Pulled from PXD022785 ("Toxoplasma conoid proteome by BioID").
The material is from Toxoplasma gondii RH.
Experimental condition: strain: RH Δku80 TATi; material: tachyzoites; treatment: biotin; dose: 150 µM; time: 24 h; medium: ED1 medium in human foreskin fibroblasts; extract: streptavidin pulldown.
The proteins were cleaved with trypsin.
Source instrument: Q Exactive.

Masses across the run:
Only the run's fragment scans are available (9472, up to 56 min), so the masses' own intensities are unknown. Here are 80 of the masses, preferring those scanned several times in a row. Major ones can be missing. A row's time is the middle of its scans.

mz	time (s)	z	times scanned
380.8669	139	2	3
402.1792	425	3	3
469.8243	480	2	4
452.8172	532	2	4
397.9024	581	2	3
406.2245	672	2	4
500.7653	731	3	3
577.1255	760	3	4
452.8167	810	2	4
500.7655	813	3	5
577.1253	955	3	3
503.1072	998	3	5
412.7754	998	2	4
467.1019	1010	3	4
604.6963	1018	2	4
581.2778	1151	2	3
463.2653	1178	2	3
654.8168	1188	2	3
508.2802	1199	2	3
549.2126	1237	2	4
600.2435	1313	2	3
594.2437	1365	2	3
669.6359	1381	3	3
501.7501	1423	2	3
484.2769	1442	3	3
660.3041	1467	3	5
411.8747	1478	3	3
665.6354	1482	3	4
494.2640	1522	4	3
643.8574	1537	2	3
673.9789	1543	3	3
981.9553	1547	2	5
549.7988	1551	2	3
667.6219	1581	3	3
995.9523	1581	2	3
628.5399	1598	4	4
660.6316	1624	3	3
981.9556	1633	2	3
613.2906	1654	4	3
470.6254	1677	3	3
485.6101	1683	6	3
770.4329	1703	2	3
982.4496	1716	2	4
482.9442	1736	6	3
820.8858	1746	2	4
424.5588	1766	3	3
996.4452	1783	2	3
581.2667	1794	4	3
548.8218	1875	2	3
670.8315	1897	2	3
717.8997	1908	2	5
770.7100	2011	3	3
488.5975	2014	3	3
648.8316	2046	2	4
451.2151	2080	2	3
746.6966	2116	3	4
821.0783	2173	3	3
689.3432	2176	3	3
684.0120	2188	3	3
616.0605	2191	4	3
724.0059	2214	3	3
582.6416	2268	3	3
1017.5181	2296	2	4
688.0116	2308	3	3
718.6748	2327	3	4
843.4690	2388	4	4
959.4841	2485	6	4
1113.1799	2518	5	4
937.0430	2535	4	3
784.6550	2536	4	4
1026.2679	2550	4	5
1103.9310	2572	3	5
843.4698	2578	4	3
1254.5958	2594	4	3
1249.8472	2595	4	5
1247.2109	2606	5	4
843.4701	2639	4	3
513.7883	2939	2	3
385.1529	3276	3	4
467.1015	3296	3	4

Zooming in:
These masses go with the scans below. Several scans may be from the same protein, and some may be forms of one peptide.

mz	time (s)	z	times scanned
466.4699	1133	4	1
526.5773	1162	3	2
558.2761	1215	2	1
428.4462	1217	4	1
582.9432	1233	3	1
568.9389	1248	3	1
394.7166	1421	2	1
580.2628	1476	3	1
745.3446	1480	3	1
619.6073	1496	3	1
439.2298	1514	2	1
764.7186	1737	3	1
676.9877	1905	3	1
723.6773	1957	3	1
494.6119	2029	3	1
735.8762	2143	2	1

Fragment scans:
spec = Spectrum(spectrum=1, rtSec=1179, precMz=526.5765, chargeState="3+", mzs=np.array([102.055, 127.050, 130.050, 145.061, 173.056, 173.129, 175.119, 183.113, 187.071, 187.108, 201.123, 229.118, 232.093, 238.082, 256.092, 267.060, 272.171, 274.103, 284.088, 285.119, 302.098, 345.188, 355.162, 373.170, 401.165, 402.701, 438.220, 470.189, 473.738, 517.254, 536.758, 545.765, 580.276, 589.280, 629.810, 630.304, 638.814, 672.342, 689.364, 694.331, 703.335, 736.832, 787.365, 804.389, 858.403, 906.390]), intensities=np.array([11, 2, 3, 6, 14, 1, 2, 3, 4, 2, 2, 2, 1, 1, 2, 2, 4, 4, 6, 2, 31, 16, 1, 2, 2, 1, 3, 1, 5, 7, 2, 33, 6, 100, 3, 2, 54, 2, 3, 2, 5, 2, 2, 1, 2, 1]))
Best candidate: DGEVSGSAADSSSRPR - 99%
From: Serine/threonine-protein kinase ROP18 (ROP18, Q2PAY2)
What each peak is: 102.055 E immonium, 145.061 a(2), 173.056 b(2), 175.119 y(1), 187.071 int. GE, 187.108 int. VS, 201.123 int. EV-CO, 229.118 int. EV, 232.093 int. SGS, 272.171 y(2), 274.103 a(3), 284.088 b(3)-H2O, 302.098 b(3), 345.188 y(6)++, 373.170 a(4), 401.165 b(4), 402.701 y(7)++, 438.220 y(8)++, 470.189 b(5)-H2O, 473.738 y(9)++, 517.254 y(10)++, 536.758 y(11)-H2O++, 545.765 y(11)++, 580.276 y(12)-H2O++, 589.280 y(12)++, 629.810 y(13)-H2O++, 630.304 y(13)-NH3++, 638.814 y(13)++, 672.342 y(6)-NH3, 689.364 y(6), 694.331 y(14)-H2O++, 703.335 y(14)++, 787.365 y(7)-NH3, 804.389 y(7), 858.403 y(8)-NH3

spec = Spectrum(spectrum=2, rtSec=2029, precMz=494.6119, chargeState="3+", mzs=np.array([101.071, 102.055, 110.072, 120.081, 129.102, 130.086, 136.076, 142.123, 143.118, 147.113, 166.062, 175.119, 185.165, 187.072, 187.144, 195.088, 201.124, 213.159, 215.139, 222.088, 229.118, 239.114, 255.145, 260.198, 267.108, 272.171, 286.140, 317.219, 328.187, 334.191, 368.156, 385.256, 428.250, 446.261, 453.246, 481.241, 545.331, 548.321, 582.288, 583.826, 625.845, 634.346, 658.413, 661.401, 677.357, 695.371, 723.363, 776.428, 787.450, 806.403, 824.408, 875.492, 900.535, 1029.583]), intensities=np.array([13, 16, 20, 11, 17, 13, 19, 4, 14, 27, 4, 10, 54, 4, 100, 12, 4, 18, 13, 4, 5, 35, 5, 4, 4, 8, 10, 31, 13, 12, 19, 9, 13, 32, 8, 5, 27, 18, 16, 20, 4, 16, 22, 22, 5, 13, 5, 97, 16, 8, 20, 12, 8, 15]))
Best candidate: TLTHELELVEGLK - 99%
From: Heat shock protein 60 (BN1205_004250, B9PPQ1)
What each peak is: 102.055 E immonium, 110.072 H immonium, 129.102 y(1)-H2O, 130.086 y(1)-NH3, 147.113 y(1), 185.165 int. LV-CO, 187.072 int. EG, 187.144 a(2), 201.124 int. VE-CO, 213.159 int. LV, 215.139 b(2), 229.118 int. VE, 239.114 int. TH, 260.198 y(2), 267.108 int. HE, 286.140 int. VEG, 317.219 y(3), 368.156 int. THE, 428.250 y(4)-H2O, 446.261 y(4), 453.246 b(4), 481.241 int. LTHE, 545.331 y(5), 582.288 b(5), 583.826 y(10)++, 634.346 y(11)++, 658.413 y(6), 677.357 b(6)-H2O, 695.371 b(6), 787.450 y(7), 806.403 b(7)-H2O, 824.408 b(7), 900.535 y(8), 1029.583 y(9)

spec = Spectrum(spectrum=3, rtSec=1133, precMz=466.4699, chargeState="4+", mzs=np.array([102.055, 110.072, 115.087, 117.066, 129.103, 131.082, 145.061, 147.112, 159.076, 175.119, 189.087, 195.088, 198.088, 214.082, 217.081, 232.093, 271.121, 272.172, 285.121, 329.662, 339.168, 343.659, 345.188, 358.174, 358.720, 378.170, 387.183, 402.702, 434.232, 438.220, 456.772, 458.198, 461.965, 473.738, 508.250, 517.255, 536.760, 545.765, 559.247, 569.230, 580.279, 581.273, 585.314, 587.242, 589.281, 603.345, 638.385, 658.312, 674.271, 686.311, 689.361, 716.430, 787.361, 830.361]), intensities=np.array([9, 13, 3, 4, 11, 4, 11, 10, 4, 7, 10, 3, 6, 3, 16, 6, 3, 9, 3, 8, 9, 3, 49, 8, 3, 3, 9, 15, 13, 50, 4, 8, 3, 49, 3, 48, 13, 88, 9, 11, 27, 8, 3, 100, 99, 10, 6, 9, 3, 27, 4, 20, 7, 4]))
Relative to scan 1, this peptide measures about 285.14 Da heavier. The peaks in common include scan 1's y(2), y(6)++, y(7)++, y(8)++, y(9)++, y(10)++, y(11)++ and y(12)++. Moved by the same mass: scan 1's b(2) to 458.198 (b(4) here), b(3) to 587.242 (b(5) here), b(4) to 686.311 (b(6) here).
Best candidate: ERDGEVSGSAADSSSRPR - 99%
From: Serine/threonine-protein kinase ROP18 (ROP18, Q2PAY2)
What each peak is: 102.055 a(1), 117.066 int. SG-CO, 131.082 int. SA-CO, 145.061 int. SG, 159.076 int. SA, 175.119 y(1), 214.082 int. SGS-H2O, 232.093 int. SGS, 272.172 y(2), 285.121 b(5)-H2O++, 343.659 b(6)++, 345.188 y(6)++, 378.170 b(7)-H2O++, 402.702 y(7)++, 438.220 y(8)++, 458.198 b(4), 461.965 precursor-H2O++++, 473.738 y(9)++, 508.250 y(10)-H2O++, 517.255 y(10)++, 536.760 y(11)-H2O++, 545.765 y(11)++, 559.247 a(5), 569.230 b(5)-H2O, 580.279 y(12)-H2O++, 585.314 y(5)-NH3, 587.242 b(5), 589.281 y(12)++, 658.312 a(6), 686.311 b(6), 830.361 b(8)

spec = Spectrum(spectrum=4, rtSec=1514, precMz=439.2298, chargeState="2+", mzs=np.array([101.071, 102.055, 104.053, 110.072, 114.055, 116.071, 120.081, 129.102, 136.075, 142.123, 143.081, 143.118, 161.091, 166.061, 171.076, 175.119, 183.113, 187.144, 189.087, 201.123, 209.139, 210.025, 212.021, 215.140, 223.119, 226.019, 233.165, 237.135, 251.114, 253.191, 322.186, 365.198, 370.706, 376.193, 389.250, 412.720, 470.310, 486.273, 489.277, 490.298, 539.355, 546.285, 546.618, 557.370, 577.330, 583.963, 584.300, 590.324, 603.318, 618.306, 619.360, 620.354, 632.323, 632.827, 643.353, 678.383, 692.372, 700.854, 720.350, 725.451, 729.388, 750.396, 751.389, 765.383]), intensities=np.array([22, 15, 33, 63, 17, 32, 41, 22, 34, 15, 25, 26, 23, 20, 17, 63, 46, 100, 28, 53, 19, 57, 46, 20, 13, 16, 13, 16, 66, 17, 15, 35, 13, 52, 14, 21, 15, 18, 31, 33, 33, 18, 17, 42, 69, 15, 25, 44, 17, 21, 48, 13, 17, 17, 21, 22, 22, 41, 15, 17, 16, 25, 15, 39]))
Best candidate: no reliable match

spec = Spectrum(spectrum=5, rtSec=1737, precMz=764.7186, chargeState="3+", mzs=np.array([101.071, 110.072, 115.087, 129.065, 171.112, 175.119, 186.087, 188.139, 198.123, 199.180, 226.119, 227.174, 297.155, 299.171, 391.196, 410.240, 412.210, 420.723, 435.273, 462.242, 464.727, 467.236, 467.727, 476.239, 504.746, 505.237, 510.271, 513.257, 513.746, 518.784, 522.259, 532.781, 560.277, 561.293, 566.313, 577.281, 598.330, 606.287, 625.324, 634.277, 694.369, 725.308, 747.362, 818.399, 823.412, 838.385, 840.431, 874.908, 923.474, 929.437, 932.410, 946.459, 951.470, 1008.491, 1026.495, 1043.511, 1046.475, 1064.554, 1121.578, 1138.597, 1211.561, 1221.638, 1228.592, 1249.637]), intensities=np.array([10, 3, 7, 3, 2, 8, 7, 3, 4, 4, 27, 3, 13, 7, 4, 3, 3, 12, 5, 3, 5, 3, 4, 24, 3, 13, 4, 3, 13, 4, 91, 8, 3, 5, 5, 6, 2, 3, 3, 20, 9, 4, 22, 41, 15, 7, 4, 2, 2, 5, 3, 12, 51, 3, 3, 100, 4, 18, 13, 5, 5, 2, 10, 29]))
Best candidate: ILAHMQEQIGQPQALENSER - 99%
From: Serine/threonine-protein kinase ROP18 (ROP18, Q2PAY2)
What each peak is: 101.071 Q immonium, 110.072 H immonium, 171.112 int. IG, 175.119 y(1), 186.087 int. GQ, 198.123 int. QP-CO, 199.180 a(2), 226.119 int. QP, 227.174 b(2), 297.155 int. PQA, 299.171 int. QIG, 391.196 y(3), 410.240 int. PQAL, 412.210 b(7)++, 435.273 b(4), 464.727 y(8)-H2O++, 467.236 b(8)-H2O++, 467.727 b(8)-NH3++, 476.239 b(8)++, 505.237 y(4), 513.257 y(9)-H2O++, 513.746 y(9)-NH3++, 522.259 y(9)++, 532.781 b(9)++, 561.293 b(10)++, 566.313 b(5), 577.281 y(10)-H2O++, 606.287 y(11)-NH3++, 625.324 b(11)++, 634.277 y(5), 694.369 b(6), 747.362 y(6), 818.399 y(7), 823.412 b(7), 923.474 a(8), 929.437 y(16)++, 946.459 y(8), 951.470 b(8), 1026.495 y(9)-NH3, 1043.511 y(9), 1064.554 b(9), 1121.578 b(10), 1211.561 y(11)-NH3, 1221.638 a(11), 1228.592 y(11), 1249.637 b(11)

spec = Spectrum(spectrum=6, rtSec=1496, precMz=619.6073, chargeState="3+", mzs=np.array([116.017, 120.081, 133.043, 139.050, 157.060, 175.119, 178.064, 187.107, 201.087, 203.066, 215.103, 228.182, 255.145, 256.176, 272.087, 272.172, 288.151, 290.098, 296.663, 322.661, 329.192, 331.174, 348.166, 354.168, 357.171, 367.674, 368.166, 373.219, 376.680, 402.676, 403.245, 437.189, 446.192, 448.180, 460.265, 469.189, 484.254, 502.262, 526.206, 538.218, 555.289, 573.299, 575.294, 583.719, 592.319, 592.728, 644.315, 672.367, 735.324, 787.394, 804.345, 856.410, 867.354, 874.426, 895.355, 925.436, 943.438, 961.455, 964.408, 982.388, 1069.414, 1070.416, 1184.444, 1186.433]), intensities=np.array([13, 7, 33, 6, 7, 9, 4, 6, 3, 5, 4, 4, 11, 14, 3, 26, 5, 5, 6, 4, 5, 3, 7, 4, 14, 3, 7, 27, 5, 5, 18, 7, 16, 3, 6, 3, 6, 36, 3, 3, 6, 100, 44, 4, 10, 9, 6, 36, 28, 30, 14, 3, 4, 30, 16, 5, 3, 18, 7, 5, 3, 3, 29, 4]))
Best candidate: unidentified

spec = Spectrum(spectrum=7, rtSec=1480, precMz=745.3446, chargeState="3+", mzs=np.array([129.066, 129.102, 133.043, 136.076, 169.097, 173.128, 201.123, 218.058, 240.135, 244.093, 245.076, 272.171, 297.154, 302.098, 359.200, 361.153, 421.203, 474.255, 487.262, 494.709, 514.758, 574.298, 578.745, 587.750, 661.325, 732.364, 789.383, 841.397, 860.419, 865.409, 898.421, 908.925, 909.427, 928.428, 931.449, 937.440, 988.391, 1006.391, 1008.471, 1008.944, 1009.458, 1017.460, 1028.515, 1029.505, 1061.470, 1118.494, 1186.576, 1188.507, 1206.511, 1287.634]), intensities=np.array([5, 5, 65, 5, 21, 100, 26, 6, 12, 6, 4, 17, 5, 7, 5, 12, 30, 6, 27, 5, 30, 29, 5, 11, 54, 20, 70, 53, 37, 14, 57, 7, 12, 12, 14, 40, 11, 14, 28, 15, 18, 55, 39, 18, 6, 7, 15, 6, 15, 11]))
Best candidate: SLC(cam)GSGTFHTGTPAAGASSGASPR - 99%
From: Adaptin n terminal region domain-containing protein (BN1205_052500, V5B2N2)
What each peak is: 129.066 int. AG, 133.043 C(cam) immonium, 169.097 int. PA, 173.128 a(2), 201.123 b(2), 218.058 int. C(cam)G, 240.135 int. PAA, 272.171 y(2), 297.154 int. PAAG, 359.200 y(3), 361.153 b(3), 487.262 y(5), 514.758 y(12)++, 574.298 y(6), 661.325 y(7), 732.364 y(8), 789.383 y(9), 860.419 y(10), 865.409 y(19)++, 908.925 y(20)++, 909.427 y(20)++ iso1, 928.428 y(21)-H2O++, 931.449 y(11), 937.440 y(21)++, 1008.944 y(22)-NH3++, 1017.460 y(22)++, 1028.515 y(12), 1186.576 y(14), 1188.507 b(12)-H2O, 1206.511 b(12), 1287.634 y(15)

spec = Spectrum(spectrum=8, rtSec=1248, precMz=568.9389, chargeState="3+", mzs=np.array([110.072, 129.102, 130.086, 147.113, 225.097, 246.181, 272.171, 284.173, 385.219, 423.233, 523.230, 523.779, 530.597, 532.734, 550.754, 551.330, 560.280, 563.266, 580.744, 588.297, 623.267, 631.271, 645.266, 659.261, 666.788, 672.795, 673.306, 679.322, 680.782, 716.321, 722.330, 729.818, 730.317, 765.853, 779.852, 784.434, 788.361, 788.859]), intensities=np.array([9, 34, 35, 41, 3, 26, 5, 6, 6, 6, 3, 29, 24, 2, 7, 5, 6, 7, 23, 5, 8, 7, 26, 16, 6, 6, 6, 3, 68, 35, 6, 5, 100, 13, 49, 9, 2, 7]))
Best candidate: DREEETREDEAVVK - 99%
From: Adaptin n terminal region domain-containing protein (BN1205_052500, V5B2N2)
What each peak is: 129.102 y(1)-H2O, 130.086 y(1)-NH3, 147.113 y(1), 246.181 y(2), 523.230 b(8)++, 523.779 y(9)++, 530.597 y(13)+++, 563.266 precursor-NH3+++, 580.744 b(9)++, 588.297 y(10)++, 631.271 a(5), 645.266 b(10)++, 659.261 b(5), 680.782 b(11)++, 730.317 b(12)++, 779.852 b(13)++

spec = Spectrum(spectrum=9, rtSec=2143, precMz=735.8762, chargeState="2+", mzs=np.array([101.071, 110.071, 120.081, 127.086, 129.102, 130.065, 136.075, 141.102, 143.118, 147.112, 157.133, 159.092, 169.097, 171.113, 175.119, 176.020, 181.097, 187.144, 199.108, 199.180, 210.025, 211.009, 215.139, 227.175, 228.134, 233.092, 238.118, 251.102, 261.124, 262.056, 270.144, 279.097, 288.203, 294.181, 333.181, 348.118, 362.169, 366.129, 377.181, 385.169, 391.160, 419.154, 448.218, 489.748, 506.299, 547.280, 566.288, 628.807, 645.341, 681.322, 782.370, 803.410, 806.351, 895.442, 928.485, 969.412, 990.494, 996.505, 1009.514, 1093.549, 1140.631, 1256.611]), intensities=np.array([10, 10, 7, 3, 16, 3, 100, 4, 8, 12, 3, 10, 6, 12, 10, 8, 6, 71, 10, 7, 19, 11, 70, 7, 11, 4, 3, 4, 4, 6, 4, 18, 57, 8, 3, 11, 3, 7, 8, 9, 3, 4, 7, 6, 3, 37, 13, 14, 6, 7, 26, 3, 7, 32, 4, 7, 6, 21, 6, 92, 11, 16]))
Best candidate: TLYPTLTDYDIR - 99%
From: non-specific serine/threonine protein kinase (BN1205_049920, B9QP11)
What each peak is: 136.075 Y immonium, 171.113 int. PT-CO, 175.119 y(1), 181.097 int. PT-H2O, 187.144 a(2), 199.108 int. PT, 215.139 b(2), 251.102 int. DY-CO, 261.124 int. YP, 279.097 int. DY, 288.203 y(2), 362.169 int. YPT, 489.748 y(8)-H2O++, 547.280 y(9)++, 566.288 y(4), 628.807 y(10)++, 681.322 y(5), 782.370 y(6), 895.442 y(7), 996.505 y(8), 1093.549 y(9), 1256.611 y(10)

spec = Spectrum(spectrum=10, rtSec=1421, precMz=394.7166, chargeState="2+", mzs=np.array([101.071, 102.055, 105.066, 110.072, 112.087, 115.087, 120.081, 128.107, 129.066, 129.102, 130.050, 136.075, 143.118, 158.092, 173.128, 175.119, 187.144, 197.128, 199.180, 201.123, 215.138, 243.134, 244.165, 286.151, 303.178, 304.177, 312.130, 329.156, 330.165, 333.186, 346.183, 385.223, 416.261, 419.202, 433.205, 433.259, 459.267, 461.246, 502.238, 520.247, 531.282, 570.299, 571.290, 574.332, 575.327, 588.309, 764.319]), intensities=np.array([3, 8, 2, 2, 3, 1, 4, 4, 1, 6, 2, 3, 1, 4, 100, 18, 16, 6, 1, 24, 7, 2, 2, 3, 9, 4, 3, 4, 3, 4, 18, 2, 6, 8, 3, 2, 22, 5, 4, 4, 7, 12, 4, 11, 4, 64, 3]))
Best candidate: SIELGNR - 90%
From: Heat shock protein 60 (BN1205_004250, B9PPQ1)
What each peak is: 102.055 E immonium, 112.087 R-NH3 immonium, 158.092 y(1)-NH3, 173.128 a(2), 175.119 y(1), 201.123 b(2), 215.138 int. IE-CO, 243.134 int. IE, 329.156 y(3)-NH3, 330.165 b(3), 346.183 y(3), 459.267 y(4), 570.299 y(5)-H2O, 588.309 y(5)
Apparently also in the isolation window: RFDTEDIQR, 3+, precursor 393.86. Ions: 303.178 y(2), 304.177 b(2), 416.261 y(3), 419.202 b(3), 520.247 b(4), 764.319 b(6)

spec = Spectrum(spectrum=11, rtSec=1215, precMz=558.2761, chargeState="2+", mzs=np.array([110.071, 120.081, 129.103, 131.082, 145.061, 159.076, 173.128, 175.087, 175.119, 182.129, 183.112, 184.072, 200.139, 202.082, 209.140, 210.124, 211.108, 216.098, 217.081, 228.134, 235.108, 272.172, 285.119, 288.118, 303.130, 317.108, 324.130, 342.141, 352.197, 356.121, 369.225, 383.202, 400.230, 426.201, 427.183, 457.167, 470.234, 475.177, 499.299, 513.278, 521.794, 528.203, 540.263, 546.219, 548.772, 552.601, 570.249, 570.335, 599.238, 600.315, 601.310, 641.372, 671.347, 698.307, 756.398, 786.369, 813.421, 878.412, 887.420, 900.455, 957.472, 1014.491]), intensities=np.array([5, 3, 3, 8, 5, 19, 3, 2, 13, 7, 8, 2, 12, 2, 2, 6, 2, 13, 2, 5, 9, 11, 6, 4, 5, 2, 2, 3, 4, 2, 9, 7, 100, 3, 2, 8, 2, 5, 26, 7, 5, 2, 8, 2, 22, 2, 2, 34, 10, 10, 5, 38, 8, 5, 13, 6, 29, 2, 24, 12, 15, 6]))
Best candidate: TGGSGDAAVPQR - 99%
From: Adaptin n terminal region domain-containing protein (BN1205_052500, V5B2N2)
What each peak is: 131.082 a(2), 145.061 int. GS, 159.076 b(2), 175.119 y(1), 184.072 int. GGS-H2O, 202.082 int. GGS, 216.098 b(3), 285.119 b(4)-H2O, 303.130 b(4), 317.108 int. GSGD, 342.141 b(5)-H2O, 383.202 y(3)-NH3, 400.230 y(3), 457.167 b(6)-H2O, 470.234 y(10)-H2O++, 475.177 b(6), 499.299 y(4), 528.203 b(7)-H2O, 546.219 b(7), 570.335 y(5), 599.238 b(8)-H2O, 641.372 y(6), 698.307 b(9)-H2O, 756.398 y(7), 813.421 y(8), 900.455 y(9), 957.472 y(10), 1014.491 y(11)

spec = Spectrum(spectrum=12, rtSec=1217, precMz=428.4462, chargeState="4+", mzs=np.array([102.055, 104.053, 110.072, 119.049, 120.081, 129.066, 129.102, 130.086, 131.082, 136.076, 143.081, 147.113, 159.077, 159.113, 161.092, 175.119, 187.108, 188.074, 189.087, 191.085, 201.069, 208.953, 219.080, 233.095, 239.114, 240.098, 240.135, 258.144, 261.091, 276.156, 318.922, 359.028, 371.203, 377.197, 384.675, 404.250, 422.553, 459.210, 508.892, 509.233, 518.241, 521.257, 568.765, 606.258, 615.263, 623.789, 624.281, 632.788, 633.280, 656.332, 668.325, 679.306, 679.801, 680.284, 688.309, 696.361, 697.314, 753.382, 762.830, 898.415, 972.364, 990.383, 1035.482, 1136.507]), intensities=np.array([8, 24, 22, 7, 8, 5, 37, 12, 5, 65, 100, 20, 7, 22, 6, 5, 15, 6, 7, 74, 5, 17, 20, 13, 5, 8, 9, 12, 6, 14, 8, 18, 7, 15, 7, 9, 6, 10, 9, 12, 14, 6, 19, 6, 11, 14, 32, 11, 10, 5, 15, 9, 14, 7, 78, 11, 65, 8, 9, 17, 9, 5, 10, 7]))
Best candidate: VSMEQTHSDYEKEK - 99%
From: Heat shock protein 60 (BN1205_004250, B9PPQ1)
What each peak is: 102.055 E immonium, 104.053 M immonium, 110.072 H immonium, 129.102 y(1)-H2O, 130.086 y(1)-NH3, 136.076 Y immonium, 147.113 y(1), 159.113 a(2), 187.108 b(2), 191.085 int. SM-CO, 201.069 int. SM-H2O, 219.080 int. SM, 233.095 int. ME-CO, 239.114 int. TH, 258.144 y(2)-H2O, 261.091 int. ME, 276.156 y(2), 404.250 y(3), 508.892 y(12)+++, 509.233 y(8)-H2O++, 518.241 y(8)++, 568.765 y(9)++, 623.789 y(10)-H2O++, 624.281 y(10)-NH3++, 632.788 y(10)++, 688.309 y(11)-H2O++, 696.361 y(5), 697.314 y(11)++, 762.830 y(12)++, 898.415 y(7), 1035.482 y(8), 1136.507 y(9)

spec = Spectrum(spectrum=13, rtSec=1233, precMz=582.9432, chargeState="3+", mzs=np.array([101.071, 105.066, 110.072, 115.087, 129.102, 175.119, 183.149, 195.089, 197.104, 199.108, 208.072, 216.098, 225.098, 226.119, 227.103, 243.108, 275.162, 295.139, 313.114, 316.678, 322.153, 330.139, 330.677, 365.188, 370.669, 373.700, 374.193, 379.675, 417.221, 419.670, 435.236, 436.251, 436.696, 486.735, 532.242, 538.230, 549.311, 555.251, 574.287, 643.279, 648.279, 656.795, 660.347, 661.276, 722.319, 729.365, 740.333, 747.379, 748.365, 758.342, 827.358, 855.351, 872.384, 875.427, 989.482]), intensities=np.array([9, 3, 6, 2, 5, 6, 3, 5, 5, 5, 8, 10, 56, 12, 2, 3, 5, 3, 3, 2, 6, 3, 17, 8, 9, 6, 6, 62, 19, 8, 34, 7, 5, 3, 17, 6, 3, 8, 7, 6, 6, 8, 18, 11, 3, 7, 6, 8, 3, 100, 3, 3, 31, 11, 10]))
Best candidate: SHPLPQSQNPEDQNR - 99%
From: Adaptin n terminal region domain-containing protein (BN1205_052500, V5B2N2)
What each peak is: 101.071 Q immonium, 110.072 H immonium, 175.119 y(1), 197.104 a(2), 199.108 int. PE-CO, 216.098 int. QS, 225.098 b(2), 226.119 int. PQ, 227.103 int. PE, 243.108 int. QN, 322.153 b(3), 330.139 int. SQN, 330.677 b(6)++, 365.188 b(7)-H2O++, 370.669 y(6)-H2O++, 374.193 b(7)++, 379.675 y(6)++, 417.221 y(3), 435.236 b(4), 436.696 y(7)++, 486.735 b(9)-NH3++, 532.242 y(4), 555.251 int. PQSQN, 643.279 y(5)-H2O, 648.279 y(11)-NH3++, 656.795 y(11)++, 660.347 b(6), 729.365 b(7)-H2O, 740.333 y(6)-H2O, 747.379 b(7), 758.342 y(6), 855.351 y(7)-NH3, 872.384 y(7), 989.482 b(9)

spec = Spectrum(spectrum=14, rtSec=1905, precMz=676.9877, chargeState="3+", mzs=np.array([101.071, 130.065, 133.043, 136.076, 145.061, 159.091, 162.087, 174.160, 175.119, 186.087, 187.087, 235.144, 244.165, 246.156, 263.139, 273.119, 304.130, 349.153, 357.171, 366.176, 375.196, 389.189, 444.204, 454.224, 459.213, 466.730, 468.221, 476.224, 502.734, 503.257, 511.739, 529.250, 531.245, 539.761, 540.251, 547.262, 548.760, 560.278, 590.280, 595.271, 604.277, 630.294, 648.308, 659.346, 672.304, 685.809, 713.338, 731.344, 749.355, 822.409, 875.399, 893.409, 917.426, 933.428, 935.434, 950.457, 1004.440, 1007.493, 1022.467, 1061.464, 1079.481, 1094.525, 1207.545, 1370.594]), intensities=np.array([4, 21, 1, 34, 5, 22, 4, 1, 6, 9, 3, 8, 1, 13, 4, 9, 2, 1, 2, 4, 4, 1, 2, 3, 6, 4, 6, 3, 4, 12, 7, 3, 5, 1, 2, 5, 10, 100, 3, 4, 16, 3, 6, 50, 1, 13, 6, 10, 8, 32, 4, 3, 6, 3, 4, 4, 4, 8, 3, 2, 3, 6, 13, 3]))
Best candidate: no peptide assigned

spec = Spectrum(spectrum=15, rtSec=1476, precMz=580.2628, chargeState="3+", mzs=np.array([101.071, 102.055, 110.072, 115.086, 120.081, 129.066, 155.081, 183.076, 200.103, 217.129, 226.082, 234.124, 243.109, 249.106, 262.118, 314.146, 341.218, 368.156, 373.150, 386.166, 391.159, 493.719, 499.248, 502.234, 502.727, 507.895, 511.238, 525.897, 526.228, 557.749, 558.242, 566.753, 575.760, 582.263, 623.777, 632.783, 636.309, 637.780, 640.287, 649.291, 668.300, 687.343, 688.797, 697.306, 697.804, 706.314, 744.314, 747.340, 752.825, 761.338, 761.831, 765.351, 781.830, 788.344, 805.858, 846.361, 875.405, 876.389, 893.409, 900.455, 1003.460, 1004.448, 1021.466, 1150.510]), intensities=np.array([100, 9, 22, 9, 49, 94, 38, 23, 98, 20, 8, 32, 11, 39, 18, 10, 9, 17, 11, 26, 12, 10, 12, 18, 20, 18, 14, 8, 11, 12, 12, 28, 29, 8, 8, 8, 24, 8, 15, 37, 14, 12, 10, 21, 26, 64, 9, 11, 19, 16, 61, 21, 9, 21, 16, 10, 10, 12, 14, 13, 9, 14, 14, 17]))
Best candidate: GAAQNFEQQEHLHTE - 99%
From: Serine/threonine-protein kinase ROP18 (ROP18, Q2PAY2)
What each peak is: 101.071 a(2), 102.055 E immonium, 110.072 H immonium, 120.081 F immonium, 129.066 b(2), 200.103 b(3), 234.124 int. NF-CO, 243.109 int. QN, 249.106 y(2), 262.118 int. NF, 314.146 int. AQN, 368.156 y(3)-H2O, 373.150 int. NFE-H2O, 386.166 y(3), 391.159 int. NFE, 499.248 y(4), 502.234 y(8)-H2O++, 502.727 y(8)-NH3++, 511.238 y(8)++, 566.753 y(9)-H2O++, 575.760 y(9)++, 636.309 y(5), 640.287 y(10)-H2O++, 649.291 y(10)++, 668.300 b(12)-H2O++, 697.306 y(11)-H2O++, 697.804 y(11)-NH3++, 706.314 y(11)++, 747.340 y(6)-H2O, 761.338 y(12)-H2O++, 761.831 y(12)-NH3++, 765.351 y(6), 805.858 y(13)++, 875.405 y(7)-H2O, 876.389 y(7)-NH3, 893.409 y(7), 1003.460 y(8)-H2O, 1004.448 y(8)-NH3, 1021.466 y(8), 1150.510 y(9)

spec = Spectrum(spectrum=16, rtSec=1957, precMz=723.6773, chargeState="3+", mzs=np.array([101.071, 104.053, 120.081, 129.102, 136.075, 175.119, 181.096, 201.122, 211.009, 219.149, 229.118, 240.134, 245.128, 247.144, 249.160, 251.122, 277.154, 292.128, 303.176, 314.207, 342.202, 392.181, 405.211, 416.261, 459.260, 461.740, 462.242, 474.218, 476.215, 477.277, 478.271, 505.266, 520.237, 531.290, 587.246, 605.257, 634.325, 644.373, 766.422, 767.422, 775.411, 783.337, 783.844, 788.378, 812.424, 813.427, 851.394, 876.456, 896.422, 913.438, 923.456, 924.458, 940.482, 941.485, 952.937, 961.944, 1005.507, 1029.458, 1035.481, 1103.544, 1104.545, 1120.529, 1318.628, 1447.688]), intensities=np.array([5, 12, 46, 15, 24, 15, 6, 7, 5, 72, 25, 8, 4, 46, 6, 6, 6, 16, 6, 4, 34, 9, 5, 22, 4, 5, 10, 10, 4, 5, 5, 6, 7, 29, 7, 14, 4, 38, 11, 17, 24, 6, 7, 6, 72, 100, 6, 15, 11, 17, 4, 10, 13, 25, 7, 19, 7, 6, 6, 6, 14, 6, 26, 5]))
Best candidate: VFMSEKEPTDETMLDLQR - 99%
From: Serine/threonine-protein kinase ROP18 (ROP18, Q2PAY2)
What each peak is: 101.071 Q immonium, 104.053 M immonium, 120.081 F immonium, 175.119 y(1), 201.122 int. LD-CO, 219.149 a(2), 229.118 int. LD, 247.144 b(2), 303.176 y(2), 342.202 int. LDL, 416.261 y(3), 474.218 int. SEKE, 476.215 int. MSEK, 531.290 y(4), 644.373 y(5), 775.411 y(6), 788.378 y(13)++, 851.394 b(7), 876.456 y(7), 896.422 y(15)++, 952.937 y(16)-H2O++, 961.944 y(16)++, 1005.507 y(8), 1035.481 y(17)++, 1120.529 y(9), 1318.628 y(11)

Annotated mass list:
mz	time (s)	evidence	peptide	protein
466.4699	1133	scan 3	ERDGEVSGSAADSSSRPR	ROP18
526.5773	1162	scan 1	DGEVSGSAADSSSRPR	ROP18
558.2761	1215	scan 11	TGGSGDAAVPQR	Adaptin n terminal region domain-containing protein (V5B2N2)
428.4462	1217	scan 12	VSMEQTHSDYEKEK	Heat shock protein 60 (B9PPQ1)
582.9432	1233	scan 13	SHPLPQSQNPEDQNR	Adaptin n terminal region domain-containing protein (V5B2N2)
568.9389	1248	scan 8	DREEETREDEAVVK	Adaptin n terminal region domain-containing protein (V5B2N2)
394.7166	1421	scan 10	SIELGNR	Heat shock protein 60 (B9PPQ1)
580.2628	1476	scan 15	GAAQNFEQQEHLHTE	ROP18
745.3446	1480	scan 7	SLC(cam)GSGTFHTGTPAAGASSGASPR	Adaptin n terminal region domain-containing protein (V5B2N2)
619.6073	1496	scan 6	not assigned	-
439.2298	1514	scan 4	not assigned	-
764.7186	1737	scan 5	ILAHMQEQIGQPQALENSER	ROP18
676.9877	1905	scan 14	not assigned	-
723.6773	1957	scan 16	VFMSEKEPTDETMLDLQR	ROP18
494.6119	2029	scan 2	TLTHELELVEGLK	Heat shock protein 60 (B9PPQ1)
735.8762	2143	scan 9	TLYPTLTDYDIR	non-specific serine/threonine protein kinase (B9QP11)

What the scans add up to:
- Scans 1, 3, 5, 15 and 16: 5 peptides of Serine/threonine-protein kinase ROP18 (ROP18, Q2PAY2). These scans cover residues 127-144, 204-223, 282-299 and 540-554 of its 554 residues.
- Scans 2, 10 and 12: 3 peptides of Heat shock protein 60 (BN1205_004250, B9PPQ1). These scans cover residues 81-87, 204-216 and 375-388 of its 575 residues.
- Scans 7, 8, 11 and 13: 4 peptides of Adaptin n terminal region domain-containing protein (BN1205_052500, V5B2N2). These scans cover residues 297-310, 388-399, 964-978 and 1188-1211 of its 1348 residues.